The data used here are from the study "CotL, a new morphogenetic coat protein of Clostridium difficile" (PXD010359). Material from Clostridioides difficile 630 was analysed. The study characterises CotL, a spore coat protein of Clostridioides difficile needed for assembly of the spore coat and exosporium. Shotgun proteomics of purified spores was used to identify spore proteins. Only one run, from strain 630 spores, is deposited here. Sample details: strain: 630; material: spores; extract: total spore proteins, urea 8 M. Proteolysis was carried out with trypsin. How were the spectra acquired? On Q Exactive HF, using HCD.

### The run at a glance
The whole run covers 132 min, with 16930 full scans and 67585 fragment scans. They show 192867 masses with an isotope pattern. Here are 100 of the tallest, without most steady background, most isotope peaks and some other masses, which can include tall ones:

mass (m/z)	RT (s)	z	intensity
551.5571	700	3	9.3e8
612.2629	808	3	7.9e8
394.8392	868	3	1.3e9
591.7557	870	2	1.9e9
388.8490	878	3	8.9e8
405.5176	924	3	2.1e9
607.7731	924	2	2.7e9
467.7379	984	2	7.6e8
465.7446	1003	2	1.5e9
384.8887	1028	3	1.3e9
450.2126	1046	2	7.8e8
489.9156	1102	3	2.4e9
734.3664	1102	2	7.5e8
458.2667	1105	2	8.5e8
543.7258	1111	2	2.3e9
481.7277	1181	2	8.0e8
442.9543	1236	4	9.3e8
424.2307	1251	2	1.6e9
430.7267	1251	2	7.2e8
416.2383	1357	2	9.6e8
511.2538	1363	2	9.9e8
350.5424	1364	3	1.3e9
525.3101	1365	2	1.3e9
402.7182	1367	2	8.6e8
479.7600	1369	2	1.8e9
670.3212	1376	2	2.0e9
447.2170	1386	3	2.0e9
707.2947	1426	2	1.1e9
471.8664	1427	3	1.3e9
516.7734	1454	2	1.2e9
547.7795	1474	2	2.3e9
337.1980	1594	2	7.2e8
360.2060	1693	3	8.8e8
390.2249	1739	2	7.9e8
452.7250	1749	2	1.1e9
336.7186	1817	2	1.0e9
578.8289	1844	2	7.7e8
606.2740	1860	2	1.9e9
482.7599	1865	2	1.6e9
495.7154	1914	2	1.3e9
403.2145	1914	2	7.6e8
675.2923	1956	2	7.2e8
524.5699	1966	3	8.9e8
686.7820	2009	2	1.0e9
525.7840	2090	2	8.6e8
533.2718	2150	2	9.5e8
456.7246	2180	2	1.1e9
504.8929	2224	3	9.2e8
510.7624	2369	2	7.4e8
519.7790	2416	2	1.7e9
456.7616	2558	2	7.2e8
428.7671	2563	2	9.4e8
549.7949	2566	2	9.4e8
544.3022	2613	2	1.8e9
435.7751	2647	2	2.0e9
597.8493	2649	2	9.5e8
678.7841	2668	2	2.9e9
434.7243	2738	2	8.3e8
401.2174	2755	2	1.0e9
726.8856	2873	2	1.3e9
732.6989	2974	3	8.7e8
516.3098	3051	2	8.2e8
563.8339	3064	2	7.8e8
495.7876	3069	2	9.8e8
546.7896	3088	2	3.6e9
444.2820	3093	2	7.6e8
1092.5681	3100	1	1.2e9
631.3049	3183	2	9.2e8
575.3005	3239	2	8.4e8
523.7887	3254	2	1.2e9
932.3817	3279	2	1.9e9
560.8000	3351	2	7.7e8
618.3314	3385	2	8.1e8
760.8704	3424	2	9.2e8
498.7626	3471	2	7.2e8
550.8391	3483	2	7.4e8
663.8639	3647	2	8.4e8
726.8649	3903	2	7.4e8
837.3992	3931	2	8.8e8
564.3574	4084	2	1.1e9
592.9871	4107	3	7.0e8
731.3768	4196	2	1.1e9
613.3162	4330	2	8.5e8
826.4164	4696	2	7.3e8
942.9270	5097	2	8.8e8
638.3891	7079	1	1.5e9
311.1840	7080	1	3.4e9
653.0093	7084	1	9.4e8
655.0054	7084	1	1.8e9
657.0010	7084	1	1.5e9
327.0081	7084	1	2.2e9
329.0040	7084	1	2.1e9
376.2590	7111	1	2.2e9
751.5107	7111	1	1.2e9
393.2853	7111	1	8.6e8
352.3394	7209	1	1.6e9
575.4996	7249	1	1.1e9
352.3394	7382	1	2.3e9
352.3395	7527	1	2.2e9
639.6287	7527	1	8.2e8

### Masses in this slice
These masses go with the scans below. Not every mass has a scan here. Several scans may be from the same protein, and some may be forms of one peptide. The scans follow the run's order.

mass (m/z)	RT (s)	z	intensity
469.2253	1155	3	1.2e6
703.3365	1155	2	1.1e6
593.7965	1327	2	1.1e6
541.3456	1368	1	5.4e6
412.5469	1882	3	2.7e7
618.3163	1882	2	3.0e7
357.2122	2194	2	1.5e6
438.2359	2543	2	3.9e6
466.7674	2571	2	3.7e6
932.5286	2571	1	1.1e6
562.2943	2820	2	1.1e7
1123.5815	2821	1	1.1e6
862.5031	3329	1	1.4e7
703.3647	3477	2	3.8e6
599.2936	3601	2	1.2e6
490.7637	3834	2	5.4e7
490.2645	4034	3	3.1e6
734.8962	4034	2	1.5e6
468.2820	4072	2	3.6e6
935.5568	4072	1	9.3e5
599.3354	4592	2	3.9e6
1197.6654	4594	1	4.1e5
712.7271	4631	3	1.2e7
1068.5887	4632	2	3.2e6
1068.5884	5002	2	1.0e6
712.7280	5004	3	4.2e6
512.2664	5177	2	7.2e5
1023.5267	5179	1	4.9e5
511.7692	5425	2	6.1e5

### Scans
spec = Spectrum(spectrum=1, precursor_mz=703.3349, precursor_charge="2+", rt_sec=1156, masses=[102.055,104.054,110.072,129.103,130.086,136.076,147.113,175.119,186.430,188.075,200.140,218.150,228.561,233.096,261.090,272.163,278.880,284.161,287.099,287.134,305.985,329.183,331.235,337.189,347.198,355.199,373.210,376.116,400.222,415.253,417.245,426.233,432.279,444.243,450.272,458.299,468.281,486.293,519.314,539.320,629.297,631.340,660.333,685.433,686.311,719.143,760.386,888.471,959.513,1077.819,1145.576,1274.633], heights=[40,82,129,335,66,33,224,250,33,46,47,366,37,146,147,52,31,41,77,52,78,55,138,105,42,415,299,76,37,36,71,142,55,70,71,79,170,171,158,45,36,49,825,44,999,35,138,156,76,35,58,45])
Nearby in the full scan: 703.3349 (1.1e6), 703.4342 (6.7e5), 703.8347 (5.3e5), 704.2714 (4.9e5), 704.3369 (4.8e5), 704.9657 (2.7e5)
Fragment annotation: y1 +K = 147.113, y2 +A = 218.150, y3 +E = 347.198, y6 +NGI = 631.340, y7 +E = 760.386, y8 +K = 888.471, y9 +A = 959.513, y11 +DA = 1145.576, y12 +E = 1274.633, b2 +ME = 261.090, b3 +D = 376.116, y1-18 = 129.103, y1-17 = 130.086, y2-18 = 200.140, y3-18 = 329.183, y12-17(2+) = 629.297, a2 = 233.096, imm(E) = 102.055, imm(M) = 104.054
Leading candidate: MEDAAKENGIEAK
Reliability: confident, 99%
Could also be: -

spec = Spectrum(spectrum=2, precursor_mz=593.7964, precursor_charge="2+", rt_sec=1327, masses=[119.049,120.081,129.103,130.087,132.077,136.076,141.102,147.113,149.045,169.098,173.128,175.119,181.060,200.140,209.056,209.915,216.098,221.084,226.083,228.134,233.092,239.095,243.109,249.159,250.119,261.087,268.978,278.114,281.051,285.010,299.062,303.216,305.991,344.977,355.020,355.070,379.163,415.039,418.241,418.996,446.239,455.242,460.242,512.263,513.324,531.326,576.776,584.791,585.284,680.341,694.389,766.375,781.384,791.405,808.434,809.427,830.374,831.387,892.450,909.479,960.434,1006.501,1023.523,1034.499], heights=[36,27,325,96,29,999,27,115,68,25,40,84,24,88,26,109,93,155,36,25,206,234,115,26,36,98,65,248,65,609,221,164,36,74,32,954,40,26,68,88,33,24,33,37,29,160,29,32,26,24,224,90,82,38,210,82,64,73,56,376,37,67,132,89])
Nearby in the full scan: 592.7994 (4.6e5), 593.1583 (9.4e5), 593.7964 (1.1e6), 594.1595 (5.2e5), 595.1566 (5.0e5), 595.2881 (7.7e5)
Fragment annotation: y1 +K = 147.113, y2 +R = 303.216, y3 +D = 418.241, y4 +I = 531.326, y5 +Y = 694.389, y6 +N = 808.434, y7 +T = 909.479, y7(2+) = 455.242, y8 +N = 1023.523, y8(2+) = 512.263, b2 +YN = 278.114, b3 +T = 379.163, y1-18 = 129.103, y1-17 = 130.087, y6-17 = 791.405, y7-17 = 892.450, y7-18(2+) = 446.239, y8-17 = 1006.501, b2-17 = 261.087, a2 = 250.119, prec-18(2+) = 584.791, prec-17(2+) = 585.284, int NT = 216.098, imm(Y) = 136.076
Leading candidate: YNTNYIDRK
Reliability: confident, 99%
Could also be: -

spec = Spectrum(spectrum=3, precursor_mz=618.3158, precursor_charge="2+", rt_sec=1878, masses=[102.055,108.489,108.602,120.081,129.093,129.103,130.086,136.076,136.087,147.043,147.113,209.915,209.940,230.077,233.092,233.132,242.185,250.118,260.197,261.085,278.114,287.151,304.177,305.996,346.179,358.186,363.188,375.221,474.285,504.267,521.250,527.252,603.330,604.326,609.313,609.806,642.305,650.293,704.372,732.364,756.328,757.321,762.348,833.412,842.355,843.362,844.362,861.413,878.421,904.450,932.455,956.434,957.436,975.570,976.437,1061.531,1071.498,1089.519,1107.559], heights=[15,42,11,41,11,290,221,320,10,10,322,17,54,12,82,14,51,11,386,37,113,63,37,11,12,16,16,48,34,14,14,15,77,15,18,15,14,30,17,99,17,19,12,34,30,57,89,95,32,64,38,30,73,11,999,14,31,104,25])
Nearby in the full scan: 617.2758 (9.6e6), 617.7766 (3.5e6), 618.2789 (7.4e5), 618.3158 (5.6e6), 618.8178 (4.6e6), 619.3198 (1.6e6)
Fragment annotation: y1 +K = 147.113, y2 +L = 260.197, y4 +ED = 504.267, y6 +EE = 762.348, y8 +AV = 932.455, b2 +FR = 304.177, b3 +A = 375.221, b4 +V = 474.285, b5 +E = 603.330, b6 +E = 732.364, b7 +E = 861.413, b8 +D = 976.437, b9 +L = 1089.519, y1-18 = 129.103, y1-17 = 130.086, y2-18 = 242.185, b2-17 = 287.151, b3-17 = 358.186, b9-18 = 1071.498, a6 = 704.372, a7 = 833.412, a9 = 1061.531, prec-18(2+) = 609.313, prec-17(2+) = 609.806, imm(E) = 102.055, imm(F) = 120.081
Leading candidate: FRAVEEEDLK
Reliability: confident, 99%
Could also be: -

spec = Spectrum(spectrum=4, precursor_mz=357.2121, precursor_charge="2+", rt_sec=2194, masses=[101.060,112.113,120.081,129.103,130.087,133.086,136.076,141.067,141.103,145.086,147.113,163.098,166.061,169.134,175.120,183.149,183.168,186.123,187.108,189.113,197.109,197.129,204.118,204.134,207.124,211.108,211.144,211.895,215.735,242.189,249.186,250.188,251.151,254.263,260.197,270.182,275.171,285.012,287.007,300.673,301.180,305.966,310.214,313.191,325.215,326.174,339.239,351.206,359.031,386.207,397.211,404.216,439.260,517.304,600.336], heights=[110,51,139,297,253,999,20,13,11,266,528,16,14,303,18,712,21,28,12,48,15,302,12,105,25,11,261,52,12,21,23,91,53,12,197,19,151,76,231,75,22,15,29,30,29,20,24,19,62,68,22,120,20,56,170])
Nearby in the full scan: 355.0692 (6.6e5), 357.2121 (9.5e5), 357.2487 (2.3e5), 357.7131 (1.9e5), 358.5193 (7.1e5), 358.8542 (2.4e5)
Fragment annotation: y1 +K = 147.113, y2 +I = 260.197, b2 +PL = 211.144, b3 +D = 326.174, b4 +A = 397.211, y1-18 = 129.103, y1-17 = 130.087, y2-18 = 242.189, a2 = 183.149
Leading candidate: PLDAGIK
Reliability: leaning, 65%
Could also be: -

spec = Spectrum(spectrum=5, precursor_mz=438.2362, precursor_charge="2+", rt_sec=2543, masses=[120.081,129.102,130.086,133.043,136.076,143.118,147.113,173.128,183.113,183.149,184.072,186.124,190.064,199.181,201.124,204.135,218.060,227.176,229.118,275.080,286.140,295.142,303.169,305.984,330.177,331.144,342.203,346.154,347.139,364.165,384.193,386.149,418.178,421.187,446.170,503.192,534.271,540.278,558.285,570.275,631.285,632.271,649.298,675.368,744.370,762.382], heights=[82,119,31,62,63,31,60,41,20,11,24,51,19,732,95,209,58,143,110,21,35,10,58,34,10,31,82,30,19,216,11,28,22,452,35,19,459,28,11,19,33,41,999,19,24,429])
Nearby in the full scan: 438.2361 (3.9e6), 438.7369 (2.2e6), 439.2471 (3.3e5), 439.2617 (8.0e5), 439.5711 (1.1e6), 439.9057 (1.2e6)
Fragment annotation: y1 +K = 147.113, y2 +G = 204.135, y3 +C[Carbamidomethyl] = 364.165, y4 +G = 421.187, y5 +L = 534.271, y6 +D = 649.298, y7 +L = 762.382, b2 +IL = 227.176, b3 +D = 342.203, y1-18 = 129.102, y1-17 = 130.086, y2-18 = 186.124, y3-18 = 346.154, y3-17 = 347.139, y6-18 = 631.285, y6-17 = 632.271, y7-18 = 744.370, a2 = 199.181, int GC[Carbamidomethyl]-28 = 190.064, int LD-28 = 201.124, int GC[Carbamidomethyl] = 218.060, int LD = 229.118, int GC[Carbamidomethyl]G = 275.080, int DLG = 286.140, int LGC[Carbamidomethyl] = 331.144, int DLGC[Carbamidomethyl] = 446.170, imm(C(cam)) = 133.043
Leading candidate: ILDLGC[Carbamidomethyl]GK
Reliability: confident, 99%
Could also be: -

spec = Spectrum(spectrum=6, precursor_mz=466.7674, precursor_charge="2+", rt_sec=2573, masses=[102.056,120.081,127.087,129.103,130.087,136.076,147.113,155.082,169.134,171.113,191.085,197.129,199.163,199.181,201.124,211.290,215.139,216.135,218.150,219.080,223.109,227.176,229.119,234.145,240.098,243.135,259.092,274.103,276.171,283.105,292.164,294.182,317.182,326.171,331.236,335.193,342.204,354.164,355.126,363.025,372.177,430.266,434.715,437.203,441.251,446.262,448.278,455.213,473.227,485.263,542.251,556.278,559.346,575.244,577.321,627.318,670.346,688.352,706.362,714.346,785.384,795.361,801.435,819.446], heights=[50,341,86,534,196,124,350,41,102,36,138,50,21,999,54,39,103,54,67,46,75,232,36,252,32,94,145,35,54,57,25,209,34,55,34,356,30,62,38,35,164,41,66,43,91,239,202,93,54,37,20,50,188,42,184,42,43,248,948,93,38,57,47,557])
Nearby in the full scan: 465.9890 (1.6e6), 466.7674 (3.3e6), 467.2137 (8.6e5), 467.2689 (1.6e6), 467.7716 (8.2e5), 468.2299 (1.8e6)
Fragment annotation: y1 +K = 147.113, y2 +S = 234.145, y3 +T = 335.193, y4 +L = 448.278, y5 +E = 577.321, y6 +E = 706.362, y7 +L = 819.446, b2 +IL = 227.176, b4 +EE = 485.263, y1-18 = 129.103, y1-17 = 130.087, y2-18 = 216.135, y3-18 = 317.182, y4-18 = 430.266, y6-18 = 688.352, y7-18 = 801.435, a2 = 199.181, int LT-18 = 197.129, int LT = 215.139, int LE = 243.135, int EE = 259.092, int LEE-18 = 354.164, int LEE = 372.177, int EELT = 473.227, imm(E) = 102.056
Leading candidate: ILEELTSK
Reliability: confident, 99%
Could also be: -

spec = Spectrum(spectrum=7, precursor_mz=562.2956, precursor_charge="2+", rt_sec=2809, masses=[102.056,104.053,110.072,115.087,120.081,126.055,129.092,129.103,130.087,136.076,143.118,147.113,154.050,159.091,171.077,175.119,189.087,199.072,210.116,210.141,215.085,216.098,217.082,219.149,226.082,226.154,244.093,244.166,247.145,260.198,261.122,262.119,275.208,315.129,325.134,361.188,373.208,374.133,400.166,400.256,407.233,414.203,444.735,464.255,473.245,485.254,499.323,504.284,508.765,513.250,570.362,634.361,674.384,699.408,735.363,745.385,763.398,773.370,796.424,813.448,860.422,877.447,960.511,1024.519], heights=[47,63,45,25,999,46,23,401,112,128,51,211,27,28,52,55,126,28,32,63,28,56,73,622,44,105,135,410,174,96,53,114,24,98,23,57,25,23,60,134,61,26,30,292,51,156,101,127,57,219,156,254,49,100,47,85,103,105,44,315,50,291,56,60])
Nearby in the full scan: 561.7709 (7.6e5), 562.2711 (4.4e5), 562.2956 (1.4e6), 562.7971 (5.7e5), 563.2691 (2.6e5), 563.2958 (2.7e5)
Fragment annotation: y1 +K = 147.113, y2 +L = 260.198, y3 +M[Oxidation] = 407.233, y4 +G = 464.255, y6 +AV = 634.361, y7 +E = 763.398, y8 +N = 877.447, y9 +F = 1024.519, b2 +VF = 247.145, b3 +N = 361.188, y1-18 = 129.103, y1-17 = 130.087, y4-64 = 400.256, y5-64 = 499.323, y6-64 = 570.362, y7-64 = 699.408, y8-64 = 813.448, y8-17 = 860.422, y9-64 = 960.511, a2 = 219.149, int NE-28 = 216.098, int NE-18 = 226.082, int NE = 244.093, int FN = 262.119, int NEA = 315.129, imm(E) = 102.056, imm(M) = 104.053, imm(F) = 120.081
Leading candidate: VFNEAVGM[Oxidation]LK
Reliability: confident, 99%
Could also be: -

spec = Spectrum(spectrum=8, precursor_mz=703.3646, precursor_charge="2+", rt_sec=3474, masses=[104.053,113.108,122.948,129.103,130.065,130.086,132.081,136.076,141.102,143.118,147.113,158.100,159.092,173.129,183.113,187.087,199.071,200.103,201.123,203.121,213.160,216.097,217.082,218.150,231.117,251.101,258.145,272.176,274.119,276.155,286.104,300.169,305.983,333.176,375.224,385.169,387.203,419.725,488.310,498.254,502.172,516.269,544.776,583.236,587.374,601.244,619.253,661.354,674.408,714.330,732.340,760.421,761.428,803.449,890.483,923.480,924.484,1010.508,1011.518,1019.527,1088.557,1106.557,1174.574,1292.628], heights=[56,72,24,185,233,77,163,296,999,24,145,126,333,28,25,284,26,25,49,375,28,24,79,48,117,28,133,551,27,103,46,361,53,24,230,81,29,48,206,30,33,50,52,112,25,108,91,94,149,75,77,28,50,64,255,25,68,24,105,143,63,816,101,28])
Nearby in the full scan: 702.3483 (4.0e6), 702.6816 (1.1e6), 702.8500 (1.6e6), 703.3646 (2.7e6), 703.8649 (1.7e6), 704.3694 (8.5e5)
Fragment annotation: y1 +K = 147.113, y2 +E = 276.155, y3 +V = 375.224, y4 +I = 488.310, y5 +V = 587.374, y6 +S = 674.408, y7 +E = 803.449, y8 +S = 890.483, y9 +E = 1019.527, y10 +S = 1106.557, y11 +W = 1292.628, b2 +LW = 300.169, b3 +S = 387.203, y1-18 = 129.103, y1-17 = 130.086, y2-18 = 258.145, y10-18 = 1088.557, y10-18(2+) = 544.776, a2 = 272.176, int SE-18 = 199.071, int VI = 213.160, int SE = 217.082, int WS = 274.119, imm(W) = 159.092
Leading candidate: LWSESESVIVEK
Reliability: confident, 99%
Could also be: -
Likely also present: MVYSYVTNIDAK [z=2] - y2 = 218.150, b2 = 231.117, y3 = 333.176, y6 = 661.354, y7 = 760.421, y8 = 923.480

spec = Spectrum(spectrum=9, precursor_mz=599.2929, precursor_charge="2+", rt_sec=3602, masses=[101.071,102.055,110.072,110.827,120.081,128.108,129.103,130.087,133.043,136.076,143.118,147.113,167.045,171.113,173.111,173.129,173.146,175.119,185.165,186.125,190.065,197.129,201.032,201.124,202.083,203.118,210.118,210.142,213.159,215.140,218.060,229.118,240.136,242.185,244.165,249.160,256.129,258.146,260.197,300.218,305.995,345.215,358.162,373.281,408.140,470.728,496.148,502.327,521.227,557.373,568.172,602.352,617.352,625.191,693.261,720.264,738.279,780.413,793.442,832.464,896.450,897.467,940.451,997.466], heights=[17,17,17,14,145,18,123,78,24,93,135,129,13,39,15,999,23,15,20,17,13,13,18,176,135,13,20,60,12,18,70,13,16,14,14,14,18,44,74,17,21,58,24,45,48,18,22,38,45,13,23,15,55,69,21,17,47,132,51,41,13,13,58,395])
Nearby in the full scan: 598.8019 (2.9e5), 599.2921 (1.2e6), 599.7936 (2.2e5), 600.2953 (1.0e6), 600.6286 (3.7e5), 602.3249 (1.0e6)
Fragment annotation: y1 +K = 147.113, y2 +L = 260.197, y3 +I = 373.281, y4 +E = 502.327, y5 +D = 617.352, y6 +Y = 780.413, y7 +C[Carbamidomethyl] = 940.451, y7(2+) = 470.728, y8 +G = 997.466, b2 +SL = 201.124, b3 +G = 258.146, y1-18 = 129.103, y1-17 = 130.087, y2-18 = 242.185, b3-18 = 240.136, a2 = 173.129, int LG-28 = 143.118, int LG = 171.113, int GC[Carbamidomethyl]-28 = 190.065, int GC[Carbamidomethyl] = 218.060, int DEI = 358.162, int YDE = 408.140, int GC[Carbamidomethyl]YD = 496.148, int YDEI = 521.227, int C[Carbamidomethyl]YDE = 568.172, imm(E) = 102.055, imm(C(cam)) = 133.043, imm(Y) = 136.076
Leading candidate: SLGC[Carbamidomethyl]YDEILK
Reliability: confident, 99%
Could also be: -

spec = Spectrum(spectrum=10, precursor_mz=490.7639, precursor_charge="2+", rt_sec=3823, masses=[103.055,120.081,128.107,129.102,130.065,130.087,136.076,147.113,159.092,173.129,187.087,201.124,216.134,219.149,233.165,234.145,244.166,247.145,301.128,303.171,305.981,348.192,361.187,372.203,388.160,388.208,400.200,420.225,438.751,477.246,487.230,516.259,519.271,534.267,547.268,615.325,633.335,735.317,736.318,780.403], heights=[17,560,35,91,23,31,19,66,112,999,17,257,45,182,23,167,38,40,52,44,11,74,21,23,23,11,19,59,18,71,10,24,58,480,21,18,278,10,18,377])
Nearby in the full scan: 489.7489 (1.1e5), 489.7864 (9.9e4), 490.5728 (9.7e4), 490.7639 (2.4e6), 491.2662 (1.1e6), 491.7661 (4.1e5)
Fragment annotation: y1 +K = 147.113, y2 +S = 234.145, y3 +W = 420.225, y4 +G = 477.246, y5 +G = 534.267, y6 +V = 633.335, y7 +F = 780.403, b2 +SL = 201.124, b3 +F = 348.192, y1-18 = 129.102, y1-17 = 130.087, y2-18 = 216.134, y5-18 = 516.259, y6-18 = 615.325, a2 = 173.129, int FV-28 = 219.149, int FV = 247.145, int GGW = 301.128, int FVGG = 361.187, int GGWS = 388.160, int VGGW = 400.200, imm(F) = 120.081, imm(W) = 159.092
Leading candidate: SLFVGGWSK
Reliability: confident, 99%
Could also be: -

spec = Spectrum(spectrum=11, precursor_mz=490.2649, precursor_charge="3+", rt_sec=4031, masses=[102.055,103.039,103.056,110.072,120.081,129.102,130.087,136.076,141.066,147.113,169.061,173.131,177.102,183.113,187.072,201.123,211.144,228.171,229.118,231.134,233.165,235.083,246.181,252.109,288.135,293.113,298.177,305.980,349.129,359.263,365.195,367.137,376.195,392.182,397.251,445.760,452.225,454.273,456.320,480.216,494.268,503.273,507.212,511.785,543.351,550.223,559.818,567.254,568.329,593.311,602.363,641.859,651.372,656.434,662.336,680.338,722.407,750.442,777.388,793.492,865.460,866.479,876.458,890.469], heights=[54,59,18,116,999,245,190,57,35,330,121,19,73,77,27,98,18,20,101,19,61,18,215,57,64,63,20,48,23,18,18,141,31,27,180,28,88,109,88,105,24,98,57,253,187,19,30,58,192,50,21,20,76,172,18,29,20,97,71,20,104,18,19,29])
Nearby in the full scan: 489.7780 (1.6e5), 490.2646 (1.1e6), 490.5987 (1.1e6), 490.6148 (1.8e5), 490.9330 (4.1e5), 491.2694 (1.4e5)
Fragment annotation: y1 +K = 147.113, y2 +V = 246.181, y3 +L = 359.263, y4 +P = 456.320, y5 +S = 543.351, y6 +I = 656.434, y7 +H = 793.492, y7(2+) = 397.251, y8(2+) +N = 454.273, y9(2+) +D = 511.785, y10(2+) +L = 568.329, y11(2+) +F = 641.859, b2 +EG = 187.072, y1-18 = 129.102, y1-17 = 130.087, y2-18 = 228.171, y8-17(2+) = 445.760, y9-17(2+) = 503.273, y10-17(2+) = 559.818, b2-18 = 169.061, a1 = 102.055, int IS-28 = 173.131, int IS-18 = 183.113, int IS = 201.123, int PL = 211.144, int LD = 229.118, int NH = 252.109, int ISP = 298.177, int NHI = 365.195, int DNH = 367.137, int NHIS = 452.225, imm(H) = 110.072, imm(F) = 120.081
Leading candidate: EGFLDNHISPLVK
Reliability: confident, 99%
Could also be: -

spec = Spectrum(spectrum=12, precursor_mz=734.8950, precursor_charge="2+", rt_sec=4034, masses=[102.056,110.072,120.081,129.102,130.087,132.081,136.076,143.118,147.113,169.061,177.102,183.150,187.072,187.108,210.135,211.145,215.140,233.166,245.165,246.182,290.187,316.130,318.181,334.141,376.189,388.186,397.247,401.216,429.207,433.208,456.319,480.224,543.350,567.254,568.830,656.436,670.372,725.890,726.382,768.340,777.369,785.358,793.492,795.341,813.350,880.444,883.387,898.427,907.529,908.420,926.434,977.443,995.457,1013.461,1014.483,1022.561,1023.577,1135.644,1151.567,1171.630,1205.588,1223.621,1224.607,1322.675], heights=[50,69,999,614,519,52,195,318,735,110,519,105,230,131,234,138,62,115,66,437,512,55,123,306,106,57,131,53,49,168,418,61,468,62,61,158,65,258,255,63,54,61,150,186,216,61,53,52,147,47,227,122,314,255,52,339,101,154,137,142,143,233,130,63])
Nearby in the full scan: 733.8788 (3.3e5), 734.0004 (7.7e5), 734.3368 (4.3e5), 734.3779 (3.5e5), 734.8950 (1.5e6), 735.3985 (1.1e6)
Same neutral mass as scan 11, at another charge and at about the same time. The peaks in common include scan 11's b2, y1, y2, y4, y5, y6, y7 and y7(2+).
Fragment annotation: y1 +K = 147.113, y2 +V = 246.182, y4 +PL = 456.319, y5 +S = 543.350, y6 +I = 656.436, y7 +H = 793.492, y7(2+) = 397.247, y8 +N = 907.529, y9 +D = 1022.561, y10 +L = 1135.644, y12(2+) +GF = 670.372, b2 +EG = 187.072, b3 +F = 334.141, b7 = 813.350, b8 +I = 926.434, b9 +S = 1013.461, b11 +PL = 1223.621, b12 +V = 1322.675, y1-18 = 129.102, y1-17 = 130.087, b2-18 = 169.061, b3-18 = 316.130, b4-18 = 429.207, b7-18 = 795.341, b8-18 = 908.420, b9-18 = 995.457, b11-18 = 1205.588, a1 = 102.056, a7 = 785.358, prec-18(2+) = 725.890, prec-17(2+) = 726.382, int PL-28 = 183.150, int PL = 211.145, int GFL = 318.181, int FLD = 376.189, int GFLD = 433.208, imm(H) = 110.072, imm(F) = 120.081
Leading candidate: EGFLDNHISPLVK
Reliability: confident, 99%
Could also be: -

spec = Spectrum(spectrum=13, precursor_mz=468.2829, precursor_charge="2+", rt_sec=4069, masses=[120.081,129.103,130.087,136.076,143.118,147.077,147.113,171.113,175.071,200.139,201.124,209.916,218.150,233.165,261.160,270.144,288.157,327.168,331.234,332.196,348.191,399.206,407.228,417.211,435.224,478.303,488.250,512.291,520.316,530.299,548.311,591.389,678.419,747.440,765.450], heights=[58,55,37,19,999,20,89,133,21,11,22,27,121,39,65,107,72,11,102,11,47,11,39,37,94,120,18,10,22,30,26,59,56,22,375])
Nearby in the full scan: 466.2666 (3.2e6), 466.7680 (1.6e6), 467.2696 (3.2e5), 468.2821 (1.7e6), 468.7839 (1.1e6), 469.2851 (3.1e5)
Fragment annotation: y1 +K = 147.113, y2 +A = 218.150, y3 +L = 331.234, y4 +F = 478.303, y5 +I = 591.389, y6 +S = 678.419, y7 +S = 765.450, b2 +GI = 171.113, y1-18 = 129.103, y1-17 = 130.087, y2-18 = 200.139, y2-17 = 201.124, y7-18 = 747.440, b4-18 = 327.168, a2 = 143.118, int SS-28 = 147.077, int SS = 175.071, int IF-28 = 233.165, int IF = 261.160, int ISS-18 = 270.144, int ISS = 288.157, int FLA = 332.196, int SIF = 348.191, int SSIF = 435.224, imm(F) = 120.081
Leading candidate: GISSIFLAK
Reliability: confident, 99%
Could also be: -

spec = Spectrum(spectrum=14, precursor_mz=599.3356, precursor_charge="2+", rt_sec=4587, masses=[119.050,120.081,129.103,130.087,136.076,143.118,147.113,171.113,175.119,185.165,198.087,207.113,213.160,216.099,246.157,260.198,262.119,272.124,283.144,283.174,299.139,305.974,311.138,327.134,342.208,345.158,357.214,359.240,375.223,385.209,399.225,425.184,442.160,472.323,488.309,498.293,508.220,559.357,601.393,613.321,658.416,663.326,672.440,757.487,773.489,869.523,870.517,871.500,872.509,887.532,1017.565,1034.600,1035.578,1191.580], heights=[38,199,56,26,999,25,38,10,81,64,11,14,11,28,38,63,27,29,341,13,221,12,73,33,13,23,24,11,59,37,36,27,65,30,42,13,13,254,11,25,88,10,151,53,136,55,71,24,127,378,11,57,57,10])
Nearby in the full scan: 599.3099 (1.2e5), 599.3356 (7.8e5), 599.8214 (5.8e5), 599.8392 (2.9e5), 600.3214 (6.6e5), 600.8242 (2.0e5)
Fragment annotation: y1 +R = 175.119, y2 +A = 246.157, y3 +I = 359.240, y4 +L = 472.323, y5 +S = 559.357, y6 +I = 672.440, y7 +T = 773.489, y8 +N = 887.532, y9 +F = 1034.600, b2 +YF = 311.138, b3 +N = 425.184, y8-18 = 869.523, y9-17 = 1017.565, b4-18 = 508.220, a2 = 283.144, int NT-18 = 198.087, int NT = 216.099, int FN = 262.119, imm(F) = 120.081, imm(Y) = 136.076
Leading candidate: YFNTISLIAR
Reliability: confident, 99%
Could also be: -
Likely also present: YYDVGIIDLK [z=2] - y1 = 147.113, y2 = 260.198, b2 = 327.134, y3 = 375.223, b3 = 442.160, y4 = 488.309, y5 = 601.393, y6 = 658.416, y7 = 757.487, y8 = 872.509, y9 = 1035.578

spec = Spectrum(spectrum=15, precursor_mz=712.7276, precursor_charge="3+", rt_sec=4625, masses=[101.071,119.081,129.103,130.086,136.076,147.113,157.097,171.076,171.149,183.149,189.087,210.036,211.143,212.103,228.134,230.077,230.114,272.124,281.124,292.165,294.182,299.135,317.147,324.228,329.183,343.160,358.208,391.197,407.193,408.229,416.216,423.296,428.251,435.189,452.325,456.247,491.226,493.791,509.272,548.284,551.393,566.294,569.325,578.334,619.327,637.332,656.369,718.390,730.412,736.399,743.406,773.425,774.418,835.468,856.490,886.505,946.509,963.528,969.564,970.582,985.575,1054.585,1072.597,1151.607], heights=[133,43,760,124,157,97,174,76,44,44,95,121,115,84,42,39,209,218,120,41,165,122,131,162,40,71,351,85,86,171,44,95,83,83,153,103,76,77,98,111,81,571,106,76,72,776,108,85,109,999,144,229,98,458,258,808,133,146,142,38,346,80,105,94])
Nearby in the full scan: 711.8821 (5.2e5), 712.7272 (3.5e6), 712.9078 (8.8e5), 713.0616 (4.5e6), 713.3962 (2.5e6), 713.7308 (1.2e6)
Fragment annotation: y1 +K = 147.113, y2 +F = 294.182, y3 +N = 408.229, y4 +T = 509.272, y5 +G = 566.294, y6 +A = 637.332, y7 +V = 736.399, y8 +V = 835.468, y9 +Q = 963.528, y11 +ST = 1151.607, b2 +GV = 157.097, b3 +D = 272.124, b4 +Y = 435.189, b7 +KPL = 773.425, b8 +I = 886.505, b9 +V = 985.575, b10 +S = 1072.597, y1-17 = 130.086, y3-17 = 391.197, y5-18 = 548.284, y6-18 = 619.327, y7-18 = 718.390, y9-17 = 946.509, y14-17(2+) = 730.412, a2 = 129.103, a4 = 407.193, int ST-18 = 171.076, int PL-28 = 183.149, int ST = 189.087, int PL = 211.143, int TQ-18 = 212.103, int TQ = 230.114, int YK = 292.165, int STQ-18 = 299.135, int STQ = 317.147, int PLI = 324.228, int TQV = 329.183, int VSTQ = 416.216, int PLIV = 423.296, int TQVV = 428.251, int KPLI = 452.325, imm(Q) = 101.071, imm(Y) = 136.076
Leading candidate: GVDYKPLIVSTQVVAGTNFK
Reliability: confident, 99%
Could also be: -
Likely also present: AGVDLIISGAGLPNK [z=2] - b3 = 228.134, b4 = 343.160, y3 = 358.208, b5 = 456.247, y7 = 656.369, y8 = 743.406, y9 = 856.490

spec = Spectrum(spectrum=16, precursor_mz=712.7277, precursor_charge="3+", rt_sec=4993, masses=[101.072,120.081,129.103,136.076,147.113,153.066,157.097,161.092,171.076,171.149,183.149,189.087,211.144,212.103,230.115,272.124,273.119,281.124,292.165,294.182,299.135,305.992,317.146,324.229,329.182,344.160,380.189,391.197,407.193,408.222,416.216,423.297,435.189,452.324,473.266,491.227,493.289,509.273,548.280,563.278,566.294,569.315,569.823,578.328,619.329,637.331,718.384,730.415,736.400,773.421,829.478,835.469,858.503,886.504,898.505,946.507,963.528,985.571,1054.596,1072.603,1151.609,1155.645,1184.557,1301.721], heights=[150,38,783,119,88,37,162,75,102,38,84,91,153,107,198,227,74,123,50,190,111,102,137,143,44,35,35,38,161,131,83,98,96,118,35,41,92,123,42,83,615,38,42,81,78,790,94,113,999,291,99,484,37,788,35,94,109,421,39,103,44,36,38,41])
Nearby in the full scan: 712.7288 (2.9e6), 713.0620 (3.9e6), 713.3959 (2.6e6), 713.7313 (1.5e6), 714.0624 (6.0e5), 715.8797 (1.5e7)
The same precursor as scan 15, but 6 min later. The peaks in common include scan 15's y3, y4, y5, y6, y7, y8, y9 and y11.
Fragment annotation: y1 +K = 147.113, y2 +F = 294.182, y3 +N = 408.222, y4 +T = 509.273, y5 +G = 566.294, y6 +A = 637.331, y7 +V = 736.400, y8 +V = 835.469, y9 +Q = 963.528, y11 +ST = 1151.609, b2 +GV = 157.097, b3 +D = 272.124, b4 +Y = 435.189, b5 +K = 563.278, b7 +PL = 773.421, b8 +I = 886.504, b9 +V = 985.571, b9(2+) = 493.289, b10 +S = 1072.603, b12 +TQ = 1301.721, y3-17 = 391.197, y5-18 = 548.280, y7-18 = 718.384, y9-17 = 946.507, y9-18(2+) = 473.266, y14-17(2+) = 730.415, b10-18 = 1054.596, b11-18 = 1155.645, b11-18(2+) = 578.328, a2 = 129.103, a4 = 407.193, a8 = 858.503, int ST-28 = 161.092, int ST-18 = 171.076, int PL-28 = 183.149, int ST = 189.087, int PL = 211.144, int TQ-18 = 212.103, int TQ = 230.115, int GTN = 273.119, int YK = 292.165, int STQ-18 = 299.135, int STQ = 317.146, int PLI = 324.229, int TQV = 329.182, int VSTQ = 416.216, int PLIV = 423.297, int KPLI = 452.324, imm(Q) = 101.072, imm(F) = 120.081, imm(Y) = 136.076
Leading candidate: GVDYKPLIVSTQVVAGTNFK
Reliability: confident, 99%
Could also be: -

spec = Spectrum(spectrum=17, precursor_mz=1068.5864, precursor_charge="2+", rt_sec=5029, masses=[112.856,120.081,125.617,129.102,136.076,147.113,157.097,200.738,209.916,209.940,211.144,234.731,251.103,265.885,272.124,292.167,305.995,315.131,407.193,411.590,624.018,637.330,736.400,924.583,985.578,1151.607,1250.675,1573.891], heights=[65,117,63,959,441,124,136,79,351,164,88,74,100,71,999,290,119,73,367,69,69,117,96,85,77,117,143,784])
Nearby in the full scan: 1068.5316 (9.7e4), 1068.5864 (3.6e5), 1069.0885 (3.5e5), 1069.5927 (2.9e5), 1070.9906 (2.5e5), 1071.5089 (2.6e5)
The same neutral mass as scan 15, in a different charge state, but 7 min later. Recurring here: scan 15's b2, b3, b9, y1, y6, y7 and y11.
Fragment annotation: y1 +K = 147.113, y6 = 637.330, y7 +V = 736.400, y11 = 1151.607, y12 +V = 1250.675, y15 +PLI = 1573.891, b2 +GV = 157.097, b3 +D = 272.124, b9 = 985.578, a2 = 129.102, int PL = 211.144, int YK = 292.167, int DYK = 407.193, imm(F) = 120.081, imm(Y) = 136.076
Leading candidate: GVDYKPLIVSTQVVAGTNFK
Reliability: fairly confident, 90%
Could also be: -

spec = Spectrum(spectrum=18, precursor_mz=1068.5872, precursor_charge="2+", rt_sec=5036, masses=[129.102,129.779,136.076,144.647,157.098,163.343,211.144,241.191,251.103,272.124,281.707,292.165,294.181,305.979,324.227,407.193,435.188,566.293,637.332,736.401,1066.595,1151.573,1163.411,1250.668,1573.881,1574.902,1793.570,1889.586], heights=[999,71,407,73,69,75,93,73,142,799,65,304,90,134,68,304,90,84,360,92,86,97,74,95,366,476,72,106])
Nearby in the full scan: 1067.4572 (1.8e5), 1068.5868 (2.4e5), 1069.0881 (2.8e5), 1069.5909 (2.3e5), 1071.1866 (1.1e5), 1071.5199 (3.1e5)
The same neutral mass as scan 15, in a different charge state, but 7 min later. Recurring here: scan 15's b2, b3, b4, y2, y5, y6 and y7.
Fragment annotation: y2 +FK = 294.181, y5 +GTN = 566.293, y6 +A = 637.332, y7 +V = 736.401, y12 = 1250.668, y15 +PLI = 1573.881, b2 +GV = 157.098, b3 +D = 272.124, b4 +Y = 435.188, a2 = 129.102, a4 = 407.193, int PL = 211.144, int YK = 292.165, int PLI = 324.227, imm(Y) = 136.076
Leading candidate: GVDYKPLIVSTQVVAGTNFK
Reliability: fairly confident, 90%
Could also be: -

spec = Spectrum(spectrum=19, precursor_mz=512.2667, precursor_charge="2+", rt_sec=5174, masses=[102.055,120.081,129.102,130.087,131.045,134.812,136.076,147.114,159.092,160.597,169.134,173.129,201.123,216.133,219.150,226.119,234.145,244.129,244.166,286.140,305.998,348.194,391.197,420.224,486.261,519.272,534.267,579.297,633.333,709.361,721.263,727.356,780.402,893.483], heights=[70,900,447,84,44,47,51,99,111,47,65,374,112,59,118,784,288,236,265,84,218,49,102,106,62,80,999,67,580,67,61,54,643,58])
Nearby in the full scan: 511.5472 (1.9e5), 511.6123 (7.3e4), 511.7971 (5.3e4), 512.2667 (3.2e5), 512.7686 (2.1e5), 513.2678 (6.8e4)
Compared with scan 10, the neutral mass is about 43.01 Da heavier. The peaks in common include that scan's y1, y2, y3, y5, y6 and y7. Moved by the same mass: scan 10's b2 to 244.129, b3 to 391.197.
Fragment annotation: y1 +K = 147.114, y2 +S = 234.145, y3 +W = 420.224, y5 +GG = 534.267, y6 +V = 633.333, y7 +F = 780.402, y8 +L = 893.483, b1 +[Carbamyl]-S = 131.045, b2 +L = 244.129, b3 +F = 391.197, y1-18 = 129.102, y1-17 = 130.087, b2-18 = 226.119, a2 = 216.133, imm(F) = 120.081, imm(W) = 159.092
Leading candidate: [Carbamyl]-SLFVGGWSK
Reliability: fairly confident, 90%
Could also be: -

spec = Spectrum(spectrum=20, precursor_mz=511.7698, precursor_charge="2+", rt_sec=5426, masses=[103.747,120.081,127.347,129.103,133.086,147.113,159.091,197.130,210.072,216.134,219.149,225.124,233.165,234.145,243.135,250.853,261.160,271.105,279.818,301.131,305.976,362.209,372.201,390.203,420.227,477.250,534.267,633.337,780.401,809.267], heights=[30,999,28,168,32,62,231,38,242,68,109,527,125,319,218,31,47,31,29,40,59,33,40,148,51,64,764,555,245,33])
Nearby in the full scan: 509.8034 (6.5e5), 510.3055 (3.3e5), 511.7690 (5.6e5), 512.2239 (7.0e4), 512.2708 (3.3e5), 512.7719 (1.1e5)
Relative to scan 10, this peptide measures about 42.01 Da heavier. The peaks in common include scan 10's y1, y2, y3, y4, y5, y6 and y7. Moved by the same mass: scan 10's b2 to 243.135, b3 to 390.203.
Fragment annotation: y1 +K = 147.113, y2 +S = 234.145, y3 +W = 420.227, y4 +G = 477.250, y5 +G = 534.267, y6 +V = 633.337, y7 +F = 780.401, b2 +[Acetyl]-SL = 243.135, b3 +F = 390.203, y1-18 = 129.103, y2-18 = 216.134, b2-18 = 225.124, a3 = 362.209, int LF-28 = 233.165, int LF = 261.160, int GGW = 301.131, imm(F) = 120.081, imm(W) = 159.091
Leading candidate: [Acetyl]-SLFVGGWSK
Reliability: confident, 99%
Could also be: -

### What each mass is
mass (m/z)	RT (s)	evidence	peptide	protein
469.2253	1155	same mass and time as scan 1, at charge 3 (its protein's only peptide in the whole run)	MEDAAKENGIEAK	celA (rests on one peptide)
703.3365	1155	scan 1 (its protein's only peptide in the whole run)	MEDAAKENGIEAK	celA (rests on one peptide)
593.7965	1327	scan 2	YNTNYIDRK	Transcriptional regulator, MarR family (Q17ZV2)
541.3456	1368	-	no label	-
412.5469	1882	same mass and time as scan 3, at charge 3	FRAVEEEDLK	Cystatin domain-containing protein (Q189C9)
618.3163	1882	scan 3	FRAVEEEDLK	Cystatin domain-containing protein (Q189C9)
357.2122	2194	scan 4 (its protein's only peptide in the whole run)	PLDAGIK (uncertain)	Uncharacterized protein (A0A9P3TWP4), if the peptide is right (rests on one peptide)
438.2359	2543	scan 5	ILDLGC[Carbamidomethyl]GK	Methyltransferase (Q189L5)
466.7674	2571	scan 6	ILEELTSK	Methyltransferase (Q189L5)
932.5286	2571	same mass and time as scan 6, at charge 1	ILEELTSK	Methyltransferase (Q189L5)
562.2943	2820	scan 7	VFNEAVGM[Oxidation]LK	Cystatin domain-containing protein (Q189C9)
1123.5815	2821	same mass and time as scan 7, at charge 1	VFNEAVGM[Oxidation]LK	Cystatin domain-containing protein (Q189C9)
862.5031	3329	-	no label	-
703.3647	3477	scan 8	LWSESESVIVEK	Methyltransferase (Q189L5)
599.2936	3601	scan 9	SLGC[Carbamidomethyl]YDEILK	Transcriptional regulator, MarR family (Q17ZV2)
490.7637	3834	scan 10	SLFVGGWSK	Cystatin domain-containing protein (Q189C9)
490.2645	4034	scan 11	EGFLDNHISPLVK	Methyltransferase (Q189L5)
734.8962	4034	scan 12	EGFLDNHISPLVK	Methyltransferase (Q189L5)
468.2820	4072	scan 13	GISSIFLAK	Methyltransferase (Q189L5)
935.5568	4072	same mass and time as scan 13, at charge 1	GISSIFLAK	Methyltransferase (Q189L5)
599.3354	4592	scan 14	YFNTISLIAR	Methyltransferase (Q189L5)
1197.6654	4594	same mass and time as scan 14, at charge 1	YFNTISLIAR	Methyltransferase (Q189L5)
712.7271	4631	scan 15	GVDYKPLIVSTQVVAGTNFK	Cystatin domain-containing protein (Q189C9)
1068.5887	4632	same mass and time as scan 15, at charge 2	GVDYKPLIVSTQVVAGTNFK	Cystatin domain-containing protein (Q189C9)
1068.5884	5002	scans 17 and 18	GVDYKPLIVSTQVVAGTNFK	Cystatin domain-containing protein (Q189C9)
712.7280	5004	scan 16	GVDYKPLIVSTQVVAGTNFK	Cystatin domain-containing protein (Q189C9)
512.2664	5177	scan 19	[Carbamyl]-SLFVGGWSK	Cystatin domain-containing protein (Q189C9)
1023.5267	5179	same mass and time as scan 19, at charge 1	[Carbamyl]-SLFVGGWSK	Cystatin domain-containing protein (Q189C9)
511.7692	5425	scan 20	[Acetyl]-SLFVGGWSK	Cystatin domain-containing protein (Q189C9)

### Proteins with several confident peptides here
- Scans 2 and 9: 2 peptides of Transcriptional regulator, MarR family (CD630_32080, Q17ZV2). These scans cover residues 14-22 and 94-103 of its 153 residues.
- Scans 3, 7, 10, 15, 16, 17, 18, 19 and 20: 4 peptides of Cystatin domain-containing protein (CD630_05870, Q189C9). These scans cover residues 2-50 of its 91 residues.
- Scans 5, 6, 8, 11, 12, 13 and 14: 6 peptides of Methyltransferase (CD630_06730, Q189L5). These scans cover residues 26-33, 42-58, 122-134, 177-188 and 224-233 of its 235 residues.